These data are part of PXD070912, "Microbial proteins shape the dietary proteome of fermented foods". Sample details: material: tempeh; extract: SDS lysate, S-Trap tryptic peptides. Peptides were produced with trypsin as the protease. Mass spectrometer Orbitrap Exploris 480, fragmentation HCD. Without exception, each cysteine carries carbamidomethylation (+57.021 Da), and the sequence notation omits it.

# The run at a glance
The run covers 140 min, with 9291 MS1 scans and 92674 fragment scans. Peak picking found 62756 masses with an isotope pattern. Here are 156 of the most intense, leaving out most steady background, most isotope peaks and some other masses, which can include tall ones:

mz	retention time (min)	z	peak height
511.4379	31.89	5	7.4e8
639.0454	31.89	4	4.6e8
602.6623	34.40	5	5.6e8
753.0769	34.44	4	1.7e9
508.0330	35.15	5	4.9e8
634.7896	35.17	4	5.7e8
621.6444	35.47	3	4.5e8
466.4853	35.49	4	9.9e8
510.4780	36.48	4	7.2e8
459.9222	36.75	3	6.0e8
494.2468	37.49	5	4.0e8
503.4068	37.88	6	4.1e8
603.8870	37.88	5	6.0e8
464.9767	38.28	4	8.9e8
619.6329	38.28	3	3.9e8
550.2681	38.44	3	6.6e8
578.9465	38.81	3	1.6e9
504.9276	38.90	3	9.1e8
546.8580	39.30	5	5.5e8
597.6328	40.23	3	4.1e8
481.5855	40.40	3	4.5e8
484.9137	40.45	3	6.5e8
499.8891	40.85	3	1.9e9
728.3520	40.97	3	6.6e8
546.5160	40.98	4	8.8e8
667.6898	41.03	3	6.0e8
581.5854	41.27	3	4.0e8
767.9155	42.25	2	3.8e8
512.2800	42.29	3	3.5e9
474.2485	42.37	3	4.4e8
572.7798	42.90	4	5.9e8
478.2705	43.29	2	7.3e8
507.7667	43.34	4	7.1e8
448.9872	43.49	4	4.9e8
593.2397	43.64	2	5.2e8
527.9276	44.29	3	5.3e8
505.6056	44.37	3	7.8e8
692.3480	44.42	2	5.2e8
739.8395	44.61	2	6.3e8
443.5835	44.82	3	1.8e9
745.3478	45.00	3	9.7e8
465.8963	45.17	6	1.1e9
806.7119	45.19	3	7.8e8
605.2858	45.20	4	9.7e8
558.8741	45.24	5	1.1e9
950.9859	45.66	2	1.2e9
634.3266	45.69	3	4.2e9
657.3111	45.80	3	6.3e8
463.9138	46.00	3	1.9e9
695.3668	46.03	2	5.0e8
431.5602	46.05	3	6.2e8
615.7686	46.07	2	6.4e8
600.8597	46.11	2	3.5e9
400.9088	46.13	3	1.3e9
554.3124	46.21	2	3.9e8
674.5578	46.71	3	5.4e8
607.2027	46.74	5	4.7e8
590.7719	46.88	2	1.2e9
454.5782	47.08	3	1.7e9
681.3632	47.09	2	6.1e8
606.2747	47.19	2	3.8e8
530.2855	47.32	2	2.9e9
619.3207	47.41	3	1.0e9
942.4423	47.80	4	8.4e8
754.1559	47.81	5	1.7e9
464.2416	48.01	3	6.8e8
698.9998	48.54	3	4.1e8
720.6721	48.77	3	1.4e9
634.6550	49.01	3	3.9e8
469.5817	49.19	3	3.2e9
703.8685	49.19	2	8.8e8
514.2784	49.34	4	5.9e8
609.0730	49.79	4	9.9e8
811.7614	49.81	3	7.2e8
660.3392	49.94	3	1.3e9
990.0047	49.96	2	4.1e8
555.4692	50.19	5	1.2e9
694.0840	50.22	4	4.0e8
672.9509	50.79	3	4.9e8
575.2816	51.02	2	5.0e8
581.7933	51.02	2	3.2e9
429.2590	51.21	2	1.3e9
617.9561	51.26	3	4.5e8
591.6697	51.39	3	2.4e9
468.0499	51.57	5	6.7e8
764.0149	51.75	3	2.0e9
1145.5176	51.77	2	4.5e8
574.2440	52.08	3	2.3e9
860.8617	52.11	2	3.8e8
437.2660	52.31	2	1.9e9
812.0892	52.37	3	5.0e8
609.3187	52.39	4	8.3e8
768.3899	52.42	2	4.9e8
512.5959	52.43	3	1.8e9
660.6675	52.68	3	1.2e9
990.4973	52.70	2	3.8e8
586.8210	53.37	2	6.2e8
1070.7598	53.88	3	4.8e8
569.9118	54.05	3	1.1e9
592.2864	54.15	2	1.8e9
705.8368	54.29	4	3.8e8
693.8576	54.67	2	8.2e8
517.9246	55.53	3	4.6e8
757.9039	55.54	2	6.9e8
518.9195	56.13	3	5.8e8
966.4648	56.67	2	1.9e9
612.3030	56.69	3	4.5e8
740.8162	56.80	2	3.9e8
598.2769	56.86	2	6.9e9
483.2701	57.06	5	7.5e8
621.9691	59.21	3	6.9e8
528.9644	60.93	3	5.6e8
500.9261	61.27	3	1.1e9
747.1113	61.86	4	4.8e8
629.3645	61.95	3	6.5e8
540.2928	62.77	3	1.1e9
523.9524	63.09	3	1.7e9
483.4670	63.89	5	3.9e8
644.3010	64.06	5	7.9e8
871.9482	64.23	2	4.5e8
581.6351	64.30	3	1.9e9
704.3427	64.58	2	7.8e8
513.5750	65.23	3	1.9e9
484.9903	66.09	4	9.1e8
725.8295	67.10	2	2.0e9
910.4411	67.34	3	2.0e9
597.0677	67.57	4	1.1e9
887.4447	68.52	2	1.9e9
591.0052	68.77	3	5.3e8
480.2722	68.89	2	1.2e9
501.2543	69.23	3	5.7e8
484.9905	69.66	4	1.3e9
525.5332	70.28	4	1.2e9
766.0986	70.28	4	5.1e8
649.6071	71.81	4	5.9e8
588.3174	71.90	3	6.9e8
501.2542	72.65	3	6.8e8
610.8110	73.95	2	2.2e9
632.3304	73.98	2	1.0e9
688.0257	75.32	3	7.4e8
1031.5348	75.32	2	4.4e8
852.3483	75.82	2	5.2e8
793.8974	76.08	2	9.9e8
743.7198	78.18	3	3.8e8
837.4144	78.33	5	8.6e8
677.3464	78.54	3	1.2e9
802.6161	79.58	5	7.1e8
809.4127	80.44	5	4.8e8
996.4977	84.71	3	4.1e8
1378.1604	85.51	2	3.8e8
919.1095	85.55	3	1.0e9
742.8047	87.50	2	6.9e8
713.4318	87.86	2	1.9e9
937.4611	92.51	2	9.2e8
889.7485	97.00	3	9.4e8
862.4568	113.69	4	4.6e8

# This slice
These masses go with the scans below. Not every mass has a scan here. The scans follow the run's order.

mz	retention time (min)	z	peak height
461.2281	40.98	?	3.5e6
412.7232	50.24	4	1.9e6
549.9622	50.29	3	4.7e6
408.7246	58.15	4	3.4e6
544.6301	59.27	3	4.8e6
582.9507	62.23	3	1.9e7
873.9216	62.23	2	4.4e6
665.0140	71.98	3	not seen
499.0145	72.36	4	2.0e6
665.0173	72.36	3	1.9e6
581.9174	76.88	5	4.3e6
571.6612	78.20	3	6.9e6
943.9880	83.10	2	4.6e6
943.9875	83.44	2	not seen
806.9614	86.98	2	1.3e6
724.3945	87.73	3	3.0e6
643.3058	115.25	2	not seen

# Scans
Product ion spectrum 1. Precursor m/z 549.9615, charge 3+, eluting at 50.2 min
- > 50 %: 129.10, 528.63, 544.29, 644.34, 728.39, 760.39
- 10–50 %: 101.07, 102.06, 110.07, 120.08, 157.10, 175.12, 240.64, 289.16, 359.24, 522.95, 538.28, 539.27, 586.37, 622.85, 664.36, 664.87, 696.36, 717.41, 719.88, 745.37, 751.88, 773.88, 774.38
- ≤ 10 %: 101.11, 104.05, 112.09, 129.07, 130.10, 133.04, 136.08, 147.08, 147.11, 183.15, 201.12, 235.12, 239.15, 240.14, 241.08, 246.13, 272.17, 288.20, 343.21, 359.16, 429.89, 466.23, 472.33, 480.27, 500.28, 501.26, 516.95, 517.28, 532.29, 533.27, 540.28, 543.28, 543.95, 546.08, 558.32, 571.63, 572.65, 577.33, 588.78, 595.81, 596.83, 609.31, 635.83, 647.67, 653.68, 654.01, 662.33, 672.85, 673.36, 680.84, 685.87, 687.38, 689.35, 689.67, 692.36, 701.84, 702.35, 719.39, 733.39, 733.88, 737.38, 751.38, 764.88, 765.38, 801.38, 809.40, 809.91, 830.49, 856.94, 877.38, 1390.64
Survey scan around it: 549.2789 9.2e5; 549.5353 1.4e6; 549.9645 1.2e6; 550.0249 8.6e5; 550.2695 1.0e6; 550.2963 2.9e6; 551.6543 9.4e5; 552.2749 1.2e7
Ion assignments:
imm Q 101.07
a1 101.11
imm E 102.06
imm M 104.05
imm R-NH3 112.09
b2-H2O++ 120.08
y1 175.12
b2-H2O 239.15
b2-NH3 240.14
y2 288.20
y3 359.24
b7++ 466.23
y4 472.33
y8++ 480.27
p-CH4SO+++ 528.63
p-H2O+++ 543.95
p-NH3+++ 544.29
y9++ 558.32
y5 586.37
b9++ 588.78
y10++ 622.85
y11-CH4SO++ 664.36
b11++ 680.84
b5 689.35
y11++ 696.36
y6 717.41
y12-CH4SO++ 728.39
b12++ 737.38
y12-H2O++ 751.38
y12-NH3++ 751.88
y12++ 760.39
y7 830.49
Rank 1: KQM(+15.99)ERELMNLAIR
Confidence: 99%

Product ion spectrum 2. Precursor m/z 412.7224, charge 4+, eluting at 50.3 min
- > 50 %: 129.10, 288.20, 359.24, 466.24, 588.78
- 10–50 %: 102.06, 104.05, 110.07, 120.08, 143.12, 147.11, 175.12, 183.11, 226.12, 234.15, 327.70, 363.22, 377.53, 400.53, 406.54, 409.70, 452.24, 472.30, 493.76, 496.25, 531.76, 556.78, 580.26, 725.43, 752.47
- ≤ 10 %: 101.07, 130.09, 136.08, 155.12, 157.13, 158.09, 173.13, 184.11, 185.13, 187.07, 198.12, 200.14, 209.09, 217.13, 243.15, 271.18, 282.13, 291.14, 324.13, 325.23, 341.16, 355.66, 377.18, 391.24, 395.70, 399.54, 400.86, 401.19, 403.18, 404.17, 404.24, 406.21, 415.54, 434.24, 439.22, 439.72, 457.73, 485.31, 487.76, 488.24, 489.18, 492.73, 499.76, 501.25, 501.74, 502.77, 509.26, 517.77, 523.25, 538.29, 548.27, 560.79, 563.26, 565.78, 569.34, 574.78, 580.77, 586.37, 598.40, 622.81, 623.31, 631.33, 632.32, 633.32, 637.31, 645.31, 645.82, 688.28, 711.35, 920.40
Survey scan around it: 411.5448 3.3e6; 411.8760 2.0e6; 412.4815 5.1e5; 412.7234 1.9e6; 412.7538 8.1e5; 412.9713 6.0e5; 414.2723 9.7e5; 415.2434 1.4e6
Same neutral mass as scan 1, in a different charge state and at about the same time. The peaks in common include that scan's b7++, b9++, y1, y2, y3 and y5.
Ion assignments:
imm Q 101.07
imm E 102.06
imm M 104.05
b2-H2O++ 120.08
LA-CO internal 157.13
y1-NH3 158.09
y1 175.12
LA internal 185.13
y2-NH3 271.18
y2 288.20
y3 359.24
b6++ 409.70
b7-NH3++ 457.73
b7++ 466.24
b8++ 531.76
y5-NH3 569.34
y5 586.37
b9++ 588.78
Rank 1: KQM(+15.99)ERELMNLAIR
Confidence: 98%

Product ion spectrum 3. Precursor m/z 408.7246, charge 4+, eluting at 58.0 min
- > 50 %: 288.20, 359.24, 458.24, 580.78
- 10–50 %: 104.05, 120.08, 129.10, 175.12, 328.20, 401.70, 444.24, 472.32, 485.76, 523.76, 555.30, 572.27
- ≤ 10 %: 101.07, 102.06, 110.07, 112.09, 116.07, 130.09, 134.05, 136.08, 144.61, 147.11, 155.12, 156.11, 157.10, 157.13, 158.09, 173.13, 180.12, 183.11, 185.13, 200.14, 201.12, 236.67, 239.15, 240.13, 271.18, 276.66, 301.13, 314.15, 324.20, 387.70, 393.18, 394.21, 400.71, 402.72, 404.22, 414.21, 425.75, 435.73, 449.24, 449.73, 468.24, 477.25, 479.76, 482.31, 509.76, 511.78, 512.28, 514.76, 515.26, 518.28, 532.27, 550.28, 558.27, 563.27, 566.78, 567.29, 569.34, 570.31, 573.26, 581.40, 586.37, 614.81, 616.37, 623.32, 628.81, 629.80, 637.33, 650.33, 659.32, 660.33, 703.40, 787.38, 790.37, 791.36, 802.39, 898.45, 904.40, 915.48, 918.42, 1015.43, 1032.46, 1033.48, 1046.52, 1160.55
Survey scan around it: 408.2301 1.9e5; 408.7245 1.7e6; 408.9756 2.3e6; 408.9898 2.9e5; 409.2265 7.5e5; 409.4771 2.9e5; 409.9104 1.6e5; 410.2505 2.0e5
Against scan 2, this peptide measures about 15.99 Da lighter. Recurring here: scan 2's y1, y2, y3 and y5. Moved by the same mass, divided by the ion's charge: scan 2's b6++ to 401.70, b7++ to 458.24, b8++ to 523.76, b9++ to 580.78.
Ion assignments:
imm Q 101.07
imm E 102.06
imm M 104.05
imm R-NH3 112.09
b2-H2O++ 120.08
y2++ 144.61
LA-CO internal 157.13
y1-NH3 158.09
y1 175.12
y3++ 180.12
LA internal 185.13
y4++ 236.67
b2-H2O 239.15
b2-NH3 240.13
y2-NH3 271.18
y2 288.20
y3 359.24
b6-NH3++ 393.18
b6++ 401.70
p-H2O++++ 404.22
b7-H2O++ 449.24
b7-NH3++ 449.73
b7++ 458.24
y4 472.32
b8-H2O++ 514.76
b8++ 523.76
y5-NH3 569.34
b9-NH3++ 572.27
b9++ 580.78
y5 586.37
b10-NH3++ 628.81
b10++ 637.33
b6 802.39
b7-NH3 898.45
b7 915.48
b8 1046.52
b9 1160.55
Rank 1: KQMERELMNLAIR
Confidence: 99%

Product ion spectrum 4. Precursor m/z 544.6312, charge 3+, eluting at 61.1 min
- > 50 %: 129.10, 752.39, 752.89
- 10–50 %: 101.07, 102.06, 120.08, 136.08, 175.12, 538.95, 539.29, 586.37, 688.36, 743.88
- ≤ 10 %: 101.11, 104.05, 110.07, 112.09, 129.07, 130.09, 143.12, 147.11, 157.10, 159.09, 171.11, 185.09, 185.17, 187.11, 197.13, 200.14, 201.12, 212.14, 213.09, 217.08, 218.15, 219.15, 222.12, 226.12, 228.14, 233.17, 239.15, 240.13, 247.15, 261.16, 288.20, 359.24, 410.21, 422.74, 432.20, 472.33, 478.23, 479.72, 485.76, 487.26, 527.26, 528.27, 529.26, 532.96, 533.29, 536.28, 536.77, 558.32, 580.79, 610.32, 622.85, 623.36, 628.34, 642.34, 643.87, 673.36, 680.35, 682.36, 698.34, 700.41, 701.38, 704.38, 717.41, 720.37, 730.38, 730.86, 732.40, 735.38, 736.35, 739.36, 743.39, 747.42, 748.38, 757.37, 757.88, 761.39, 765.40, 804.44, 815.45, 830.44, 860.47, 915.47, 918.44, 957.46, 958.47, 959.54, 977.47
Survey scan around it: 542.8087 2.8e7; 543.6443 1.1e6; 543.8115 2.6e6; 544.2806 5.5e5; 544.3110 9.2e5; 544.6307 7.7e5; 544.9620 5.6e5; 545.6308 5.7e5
The same neutral mass as scan 3, in a different charge state, but 3 min later. Shared peaks include that scan's b7, b9++, y1, y2, y3, y4 and y5.
Ion assignments:
imm Q 101.07
a1 101.11
imm E 102.06
imm M 104.05
imm R-NH3 112.09
b2-H2O++ 120.08
y1 175.12
b2-H2O 239.15
b2-NH3 240.13
y2 288.20
y3 359.24
y4 472.33
p-NH3+++ 538.95
p-NH3+++ isotope 539.29
y9++ 558.32
b9++ 580.79
y5 586.37
y10++ 622.85
b5 673.36
y11++ 688.36
y6 717.41
b12-H2O++ 720.37
y12-H2O++ 743.39
y12-NH3++ 743.88
y12++ 752.39
y12++ isotope 752.89
b7 915.47
y8 959.54
Rank 1: KQMERELMNLAIR
Confidence: 99%

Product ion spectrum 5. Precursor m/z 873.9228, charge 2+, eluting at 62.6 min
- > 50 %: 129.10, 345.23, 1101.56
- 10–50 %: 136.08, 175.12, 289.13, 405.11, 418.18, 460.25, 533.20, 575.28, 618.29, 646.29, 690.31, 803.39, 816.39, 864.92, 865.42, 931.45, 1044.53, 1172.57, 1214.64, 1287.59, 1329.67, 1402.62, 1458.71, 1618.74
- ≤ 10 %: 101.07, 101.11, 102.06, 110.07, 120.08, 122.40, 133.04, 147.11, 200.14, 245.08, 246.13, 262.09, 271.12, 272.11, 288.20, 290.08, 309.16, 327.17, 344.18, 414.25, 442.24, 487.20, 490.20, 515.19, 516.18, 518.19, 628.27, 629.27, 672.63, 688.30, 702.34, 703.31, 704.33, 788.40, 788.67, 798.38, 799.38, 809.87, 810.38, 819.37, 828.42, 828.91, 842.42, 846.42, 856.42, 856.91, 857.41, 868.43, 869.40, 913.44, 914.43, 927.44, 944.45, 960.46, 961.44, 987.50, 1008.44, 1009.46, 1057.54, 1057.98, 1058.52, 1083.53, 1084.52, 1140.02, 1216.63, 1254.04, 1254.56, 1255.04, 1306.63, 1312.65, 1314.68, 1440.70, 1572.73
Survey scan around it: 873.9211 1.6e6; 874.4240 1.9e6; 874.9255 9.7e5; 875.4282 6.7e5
Ion assignments:
imm Q 101.07
a1 101.11
imm E 102.06
imm C(cam) 133.04
y1 175.12
ED internal 245.08
CE-CO internal 262.09
b2-H2O 271.12
b2-NH3 272.11
y2 288.20
b2 289.13
CE internal 290.08
y3 345.23
CED internal 405.11
b3 418.18
y4-H2O 442.24
y4 460.25
b4-H2O 515.19
CEDI internal 518.19
b4 533.20
y5 575.28
a5 618.29
b5-H2O 628.27
b5 646.29
y6 690.31
b6 703.31
a7 788.40
b7-H2O 798.38
y7 803.39
y14++ 809.87
y14++ isotope 810.38
b7 816.39
p-H2O++ 864.92
p-NH3++ 865.42
y8-H2O 913.44
y8-NH3 914.43
y8 931.45
b8 944.45
y9 1044.53
b9 1057.54
y10-NH3 1084.52
y10 1101.56
b10 1172.57
y11 1214.64
b11 1287.59
y12-NH3 1312.65
y12 1329.67
b12 1402.62
y13-H2O 1440.70
y13 1458.71
b14 1572.73
y14 1618.74
Rank 1: KCEDIGIQIDDDGIR
Confidence: 99%

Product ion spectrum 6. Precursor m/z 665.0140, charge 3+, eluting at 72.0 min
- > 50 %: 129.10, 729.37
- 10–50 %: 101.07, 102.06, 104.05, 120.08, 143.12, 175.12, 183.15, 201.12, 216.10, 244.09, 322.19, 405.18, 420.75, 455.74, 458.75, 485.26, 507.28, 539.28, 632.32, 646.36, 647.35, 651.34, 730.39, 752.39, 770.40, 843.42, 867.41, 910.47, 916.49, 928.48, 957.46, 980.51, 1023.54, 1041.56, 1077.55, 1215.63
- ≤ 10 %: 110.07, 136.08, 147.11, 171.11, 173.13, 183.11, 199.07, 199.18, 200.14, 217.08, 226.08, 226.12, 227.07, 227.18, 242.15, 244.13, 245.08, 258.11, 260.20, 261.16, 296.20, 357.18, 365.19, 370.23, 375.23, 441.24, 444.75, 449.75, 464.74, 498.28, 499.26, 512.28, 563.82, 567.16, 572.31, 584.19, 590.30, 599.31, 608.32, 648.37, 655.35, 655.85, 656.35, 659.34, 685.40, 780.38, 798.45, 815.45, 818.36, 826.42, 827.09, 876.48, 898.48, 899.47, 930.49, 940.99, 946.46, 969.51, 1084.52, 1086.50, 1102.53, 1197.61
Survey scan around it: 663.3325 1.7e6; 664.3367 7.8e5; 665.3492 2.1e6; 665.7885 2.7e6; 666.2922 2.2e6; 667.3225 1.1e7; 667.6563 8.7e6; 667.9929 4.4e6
Ion assignments:
imm Q 101.07
imm E 102.06
imm M 104.05
imm F 120.08
y2 260.20
y3 375.23
b8-H2O++ 449.75
b8++ 458.75
b9-H2O++ 498.28
b9++ 507.28
y9++ 539.28
b10++ 563.82
y5 651.34
p-NH3+++ 659.34
y6 780.38
b7 815.45
y7 867.41
b8-H2O 898.48
b8-NH3 899.47
b8 916.49
y8 980.51
y9 1077.55
Rank 1: KGLKEQMTPLSEFEDKL
Confidence: 99%
Further peaks fit a co-eluting peptide: EDENNPFYFR, charge 2, m/z 665.79; its peaks: y1 175.12, b2 245.08, y2 322.19, y4 632.32, y5 729.37, y6 843.42, y7 957.46, y8 1086.50

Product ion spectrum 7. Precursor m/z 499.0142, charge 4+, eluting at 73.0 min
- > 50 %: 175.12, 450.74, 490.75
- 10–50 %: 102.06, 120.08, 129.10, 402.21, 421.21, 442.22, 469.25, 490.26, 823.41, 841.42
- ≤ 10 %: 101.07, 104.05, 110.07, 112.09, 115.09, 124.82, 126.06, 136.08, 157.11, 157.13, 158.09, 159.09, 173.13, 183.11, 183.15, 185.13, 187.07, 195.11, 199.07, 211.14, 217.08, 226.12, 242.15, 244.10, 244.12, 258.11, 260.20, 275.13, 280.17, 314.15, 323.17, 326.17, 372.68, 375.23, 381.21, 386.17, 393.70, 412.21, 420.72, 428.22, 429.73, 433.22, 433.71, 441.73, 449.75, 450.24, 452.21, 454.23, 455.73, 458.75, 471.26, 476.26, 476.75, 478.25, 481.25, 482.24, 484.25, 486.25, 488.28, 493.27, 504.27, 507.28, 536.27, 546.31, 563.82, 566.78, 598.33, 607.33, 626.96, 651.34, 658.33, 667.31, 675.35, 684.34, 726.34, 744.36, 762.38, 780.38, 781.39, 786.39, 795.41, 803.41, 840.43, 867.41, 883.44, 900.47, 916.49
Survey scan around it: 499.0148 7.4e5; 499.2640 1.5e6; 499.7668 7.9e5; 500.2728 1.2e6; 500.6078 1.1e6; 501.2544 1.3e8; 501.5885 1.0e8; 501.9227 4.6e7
Same neutral mass as scan 6, in a different charge state. Recurring here: scan 6's b8++, b9++, b10++, y2, y3, y5, y6 and y7.
Ion assignments:
imm Q 101.07
imm E 102.06
imm M 104.05
imm F 120.08
y4-NH3++ 244.12
y2 260.20
y5++ 326.17
y3 375.23
b8-H2O++ 449.75
b8-NH3++ 450.24
b8++ 458.75
y8-NH3++ 482.24
y4-H2O 486.25
y8++ 490.75
y4 504.27
b9++ 507.28
b10++ 563.82
b11-H2O++ 598.33
b11++ 607.33
y5 651.34
y6-H2O 762.38
y6 780.38
y7 867.41
b8 916.49
Rank 1: KGLKEQMTPLSEFEDKL
Confidence: 99%

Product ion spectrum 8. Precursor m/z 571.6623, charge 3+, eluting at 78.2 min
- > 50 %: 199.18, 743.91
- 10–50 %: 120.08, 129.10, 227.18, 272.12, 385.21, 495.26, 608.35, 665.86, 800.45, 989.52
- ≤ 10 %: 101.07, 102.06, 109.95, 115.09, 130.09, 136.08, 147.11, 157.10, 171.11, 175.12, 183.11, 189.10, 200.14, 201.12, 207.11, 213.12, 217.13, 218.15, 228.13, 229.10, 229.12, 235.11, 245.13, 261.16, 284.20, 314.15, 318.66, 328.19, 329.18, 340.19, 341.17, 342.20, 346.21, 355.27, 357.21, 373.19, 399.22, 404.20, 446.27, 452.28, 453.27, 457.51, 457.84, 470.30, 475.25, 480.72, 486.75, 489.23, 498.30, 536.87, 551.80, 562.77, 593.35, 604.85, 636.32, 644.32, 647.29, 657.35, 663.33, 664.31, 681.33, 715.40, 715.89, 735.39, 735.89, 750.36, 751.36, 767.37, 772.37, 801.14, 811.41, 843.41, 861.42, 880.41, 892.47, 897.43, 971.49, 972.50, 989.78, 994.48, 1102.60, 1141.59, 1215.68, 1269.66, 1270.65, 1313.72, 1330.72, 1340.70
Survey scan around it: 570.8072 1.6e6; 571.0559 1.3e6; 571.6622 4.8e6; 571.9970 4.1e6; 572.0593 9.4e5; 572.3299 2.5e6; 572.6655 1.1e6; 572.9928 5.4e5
Ion assignments:
imm Q 101.07
imm E 102.06
imm F 120.08
y1-H2O 129.10
y1-NH3 130.09
y1 147.11
GV internal 157.10
IG internal 171.11
a2 199.18
y2-H2O 200.14
y2-NH3 201.12
y2 218.15
b2 227.18
y4-H2O++ 229.12
GVD internal 272.12
b3 284.20
y3-NH3 329.18
DLL internal 342.20
y3 346.21
IGVD internal 385.21
a5 470.30
y8-NH3++ 486.75
y8++ 495.26
b5 498.30
y9++ 551.80
y10++ 608.35
PNRFE internal 644.32
y11-NH3++ 657.35
y11++ 665.86
y12++ 715.40
y12++ isotope 715.89
y13-NH3++ 735.39
y13-NH3++ isotope 735.89
y13++ 743.91
PNRFEQ internal 772.37
y14++ 800.45
y7 892.47
y8-NH3 972.50
y8 989.52
y9 1102.60
y10 1215.68
y11 1330.72
Rank 1: IIGVDLLPNRFEQAK
Confidence: 99%

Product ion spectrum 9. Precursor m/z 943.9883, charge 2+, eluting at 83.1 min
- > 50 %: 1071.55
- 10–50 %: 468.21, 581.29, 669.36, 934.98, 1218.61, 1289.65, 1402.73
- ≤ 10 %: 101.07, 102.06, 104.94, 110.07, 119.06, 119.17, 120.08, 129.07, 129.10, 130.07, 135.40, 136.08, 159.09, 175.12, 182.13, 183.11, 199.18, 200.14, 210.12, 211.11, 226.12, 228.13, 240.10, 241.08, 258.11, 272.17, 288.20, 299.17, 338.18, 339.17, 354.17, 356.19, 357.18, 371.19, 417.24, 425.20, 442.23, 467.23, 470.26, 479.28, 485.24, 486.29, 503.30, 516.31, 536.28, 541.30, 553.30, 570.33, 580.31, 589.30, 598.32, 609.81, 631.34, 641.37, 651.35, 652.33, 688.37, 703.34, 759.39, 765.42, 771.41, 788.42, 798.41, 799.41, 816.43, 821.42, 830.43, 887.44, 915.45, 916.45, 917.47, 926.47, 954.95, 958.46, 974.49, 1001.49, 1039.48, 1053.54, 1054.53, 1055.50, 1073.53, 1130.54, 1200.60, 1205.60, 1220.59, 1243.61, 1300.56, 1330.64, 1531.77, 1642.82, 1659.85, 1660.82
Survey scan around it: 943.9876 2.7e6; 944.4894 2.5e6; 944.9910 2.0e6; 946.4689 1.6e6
Ion assignments:
a1 101.07
imm E 102.06
imm F 120.08
a2 200.14
b2-H2O 210.12
b2-NH3 211.11
b2 228.13
QE-H2O internal 240.10
QE internal 258.11
y2 288.20
b3-H2O 338.18
b3-NH3 339.17
b3 356.19
VQE internal 357.18
QEL internal 371.19
y3 417.24
QELA internal 442.23
b4-H2O 467.23
b4-NH3 468.21
VQEL internal 470.26
b4 485.24
y4 516.31
y10++ 536.28
a5 570.33
b5-H2O 580.31
b5-NH3 581.29
b5 598.32
y11++ 609.81
y5 631.34
b6-H2O 651.35
b6-NH3 652.33
b6 669.36
y6 759.39
b7-H2O 798.41
b7-NH3 799.41
b7 816.43
y15-H2O++ 821.42
y7 830.43
y8 917.47
p-H2O++ 934.98
y9 974.49
y10-H2O 1053.54
y10 1071.55
y11-H2O 1200.60
y11 1218.61
y12 1289.65
y13 1402.73
y14 1531.77
y15-NH3 1642.82
y15 1659.85
Rank 1: QVQELAFPGSAQDVERL
Confidence: 99%

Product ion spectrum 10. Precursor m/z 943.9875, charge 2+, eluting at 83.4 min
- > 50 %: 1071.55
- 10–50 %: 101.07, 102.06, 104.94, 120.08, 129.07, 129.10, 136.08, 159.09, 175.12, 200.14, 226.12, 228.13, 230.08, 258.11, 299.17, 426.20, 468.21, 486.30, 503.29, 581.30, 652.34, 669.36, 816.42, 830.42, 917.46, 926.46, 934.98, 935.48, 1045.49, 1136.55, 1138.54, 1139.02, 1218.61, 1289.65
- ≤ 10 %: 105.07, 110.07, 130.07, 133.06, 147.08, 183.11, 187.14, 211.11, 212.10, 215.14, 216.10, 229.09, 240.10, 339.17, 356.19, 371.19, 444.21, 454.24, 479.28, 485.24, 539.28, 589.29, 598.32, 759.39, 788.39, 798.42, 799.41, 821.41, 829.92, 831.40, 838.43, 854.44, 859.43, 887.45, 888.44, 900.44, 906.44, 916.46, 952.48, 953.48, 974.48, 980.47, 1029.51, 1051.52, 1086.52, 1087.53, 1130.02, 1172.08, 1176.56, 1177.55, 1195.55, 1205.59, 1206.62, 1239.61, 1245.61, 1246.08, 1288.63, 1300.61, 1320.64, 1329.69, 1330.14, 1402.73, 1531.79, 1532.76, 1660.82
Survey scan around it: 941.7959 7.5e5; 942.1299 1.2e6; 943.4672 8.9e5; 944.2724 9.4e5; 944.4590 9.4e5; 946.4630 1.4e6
Same precursor as scan 9 and at about the same time. The peaks in common include that scan's y7, y8, y9, y10, y11, y12, y13 and y14.
Ion assignments:
a1 101.07
imm E 102.06
imm F 120.08
a2 200.14
b2-NH3 211.11
GSA internal 216.10
b2 228.13
QE-H2O internal 240.10
QE internal 258.11
b3-NH3 339.17
b3 356.19
QEL internal 371.19
b4-NH3 468.21
b4 485.24
b5-NH3 581.30
b5 598.32
b6-NH3 652.34
b6 669.36
y6 759.39
b7-H2O 798.42
b7-NH3 799.41
b7 816.42
y15-H2O++ 821.41
y7 830.42
y8-NH3 900.44
y8 917.46
p-H2O++ 934.98
p-NH3++ 935.48
b9-H2O 952.48
b9-NH3 953.48
y9 974.48
y10 1071.55
y11 1218.61
b12-NH3 1239.61
y12 1289.65
y13 1402.73
y14 1531.79
Rank 1: QVQELAFPGSAQDVERL
Confidence: 99%

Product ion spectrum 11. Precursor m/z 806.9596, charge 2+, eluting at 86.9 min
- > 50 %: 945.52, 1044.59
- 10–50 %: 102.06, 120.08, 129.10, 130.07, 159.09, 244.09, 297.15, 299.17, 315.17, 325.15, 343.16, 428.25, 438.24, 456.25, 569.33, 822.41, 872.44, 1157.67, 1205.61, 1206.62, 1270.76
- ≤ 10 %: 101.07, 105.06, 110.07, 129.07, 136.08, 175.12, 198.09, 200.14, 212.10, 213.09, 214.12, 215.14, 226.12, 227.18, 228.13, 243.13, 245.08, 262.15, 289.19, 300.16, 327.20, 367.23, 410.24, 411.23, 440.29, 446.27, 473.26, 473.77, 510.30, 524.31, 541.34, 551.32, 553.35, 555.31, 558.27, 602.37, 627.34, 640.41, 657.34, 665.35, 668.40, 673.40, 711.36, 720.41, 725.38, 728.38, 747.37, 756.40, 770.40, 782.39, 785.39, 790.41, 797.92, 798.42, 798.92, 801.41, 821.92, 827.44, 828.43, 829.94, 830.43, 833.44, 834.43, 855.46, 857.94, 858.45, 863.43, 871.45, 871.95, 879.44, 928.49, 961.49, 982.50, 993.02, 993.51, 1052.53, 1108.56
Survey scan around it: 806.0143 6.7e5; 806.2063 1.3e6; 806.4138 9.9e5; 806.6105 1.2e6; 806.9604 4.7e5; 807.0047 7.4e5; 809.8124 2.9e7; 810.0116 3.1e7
Ion assignments:
imm Q 101.07
a1 102.06
imm F 120.08
y1-H2O 129.10
y2-H2O 200.14
GGV internal 214.12
b3 244.09
y3 289.19
a4 315.17
b4-H2O 325.15
GGVL internal 327.20
b4 343.16
a5 428.25
b5-H2O 438.24
b5 456.25
y9++ 473.26
a6 541.34
b6-H2O 551.32
PQNFA internal 558.27
b6 569.33
PQNFAV internal 657.34
b7 668.40
y7 720.41
y9-NH3 928.49
y9 945.52
y10 1044.59
y11 1157.67
y12 1270.76
Rank 1: EGGVLIVPQNFAVAAK
Confidence: 90%

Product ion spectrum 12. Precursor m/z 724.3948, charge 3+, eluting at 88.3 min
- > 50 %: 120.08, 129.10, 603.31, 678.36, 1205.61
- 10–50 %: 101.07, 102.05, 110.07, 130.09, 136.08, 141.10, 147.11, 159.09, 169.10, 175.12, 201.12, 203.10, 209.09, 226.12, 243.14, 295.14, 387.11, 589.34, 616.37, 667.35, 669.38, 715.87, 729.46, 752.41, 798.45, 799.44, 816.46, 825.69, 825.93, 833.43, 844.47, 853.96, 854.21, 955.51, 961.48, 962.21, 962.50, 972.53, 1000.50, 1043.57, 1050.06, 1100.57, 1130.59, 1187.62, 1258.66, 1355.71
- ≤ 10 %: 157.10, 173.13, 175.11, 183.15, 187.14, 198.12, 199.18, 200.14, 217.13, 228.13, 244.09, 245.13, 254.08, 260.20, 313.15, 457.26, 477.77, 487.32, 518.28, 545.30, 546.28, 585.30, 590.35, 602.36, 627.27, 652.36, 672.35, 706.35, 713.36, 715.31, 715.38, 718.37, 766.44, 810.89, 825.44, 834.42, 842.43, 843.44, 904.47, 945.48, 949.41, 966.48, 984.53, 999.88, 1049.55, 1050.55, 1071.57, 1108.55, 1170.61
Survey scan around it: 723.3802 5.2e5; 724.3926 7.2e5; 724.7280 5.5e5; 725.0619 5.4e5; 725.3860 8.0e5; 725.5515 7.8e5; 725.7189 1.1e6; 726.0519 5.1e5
Ion assignments:
a1 101.07
imm E 102.05
imm F 120.08
y1-H2O 129.10
y1-NH3 130.09
y1 147.11
y3++ 187.14
a2 200.14
PAG internal 226.12
b2 228.13
y2 260.20
PAGS internal 313.15
b8++ 457.26
y8-H2O++ 477.77
y4 487.32
y5 616.37
b6-NH3 652.36
y13++ 678.36
b14-NH3++ 713.36
b7-H2O 798.45
b7-NH3 799.44
b7 816.46
b16-NH3++ 834.42
y7 844.47
y8-NH3 955.51
y8 972.53
y9 1043.57
y10 1130.59
y11-NH3 1170.61
y11 1187.62
y12 1258.66
y13 1355.71
Rank 1: QVKELAFPAGSAQDIENLIK
Confidence: 99%

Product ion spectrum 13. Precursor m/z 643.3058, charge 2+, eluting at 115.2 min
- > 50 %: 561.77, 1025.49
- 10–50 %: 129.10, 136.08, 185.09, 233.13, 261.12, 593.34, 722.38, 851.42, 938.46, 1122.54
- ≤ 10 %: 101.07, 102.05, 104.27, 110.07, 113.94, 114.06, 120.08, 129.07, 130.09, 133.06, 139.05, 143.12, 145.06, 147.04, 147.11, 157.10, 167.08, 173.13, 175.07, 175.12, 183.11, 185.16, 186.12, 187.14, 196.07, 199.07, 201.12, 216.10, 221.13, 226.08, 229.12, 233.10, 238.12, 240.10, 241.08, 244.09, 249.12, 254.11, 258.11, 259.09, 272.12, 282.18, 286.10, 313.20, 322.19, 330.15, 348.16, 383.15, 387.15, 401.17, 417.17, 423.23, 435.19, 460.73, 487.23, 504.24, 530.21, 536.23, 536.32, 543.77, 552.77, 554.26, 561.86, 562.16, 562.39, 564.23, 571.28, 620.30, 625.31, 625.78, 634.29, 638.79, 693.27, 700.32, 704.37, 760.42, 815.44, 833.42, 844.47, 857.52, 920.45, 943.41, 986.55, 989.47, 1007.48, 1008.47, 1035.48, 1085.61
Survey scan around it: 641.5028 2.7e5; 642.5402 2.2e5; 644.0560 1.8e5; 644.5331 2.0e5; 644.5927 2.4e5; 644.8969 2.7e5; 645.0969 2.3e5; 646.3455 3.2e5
Ion assignments:
imm E 102.05
imm F 120.08
imm Y 136.08
PS-CO internal 157.10
PS-H2O internal 167.08
SS internal 175.07
y1 175.12
PS internal 185.09
TF-CO internal 221.13
a2 233.13
EE-H2O internal 241.08
TF internal 249.12
PSS-H2O internal 254.11
EE internal 259.09
b2 261.12
PSS internal 272.12
y2 322.19
b3-H2O 330.15
b3 348.16
PSSE internal 401.17
b4-H2O 417.17
y3 423.23
b4 435.19
y8-H2O++ 460.73
y9-H2O++ 504.24
PSSEE internal 530.21
y4 536.32
y10-H2O++ 552.77
y10++ 561.77
b5 564.23
y5 593.34
p-H2O++ 634.29
b6 693.27
y6-H2O 704.37
y6 722.38
y7-H2O 833.42
y7 851.42
y8-H2O 920.45
y8 938.46
y9-H2O 1007.48
y9-NH3 1008.47
y9 1025.49
y10 1122.54
Rank 1: YPSSEEGLTFR
Confidence: 99%

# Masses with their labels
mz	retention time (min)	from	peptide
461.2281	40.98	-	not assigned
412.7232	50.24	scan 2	KQM(+15.99)ERELMNLAIR
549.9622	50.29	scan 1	KQM(+15.99)ERELMNLAIR
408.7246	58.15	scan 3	KQMERELMNLAIR
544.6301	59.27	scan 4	KQMERELMNLAIR
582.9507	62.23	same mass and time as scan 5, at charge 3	KCEDIGIQIDDDGIR
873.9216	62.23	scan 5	KCEDIGIQIDDDGIR
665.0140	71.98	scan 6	KGLKEQMTPLSEFEDKL
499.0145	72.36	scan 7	KGLKEQMTPLSEFEDKL
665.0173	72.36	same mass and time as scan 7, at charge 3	KGLKEQMTPLSEFEDKL
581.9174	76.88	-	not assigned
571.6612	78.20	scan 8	IIGVDLLPNRFEQAK
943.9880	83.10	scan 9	QVQELAFPGSAQDVERL
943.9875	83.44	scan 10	QVQELAFPGSAQDVERL
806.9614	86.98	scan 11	EGGVLIVPQNFAVAAK
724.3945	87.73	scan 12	QVKELAFPAGSAQDIENLIK
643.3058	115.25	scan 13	YPSSEEGLTFR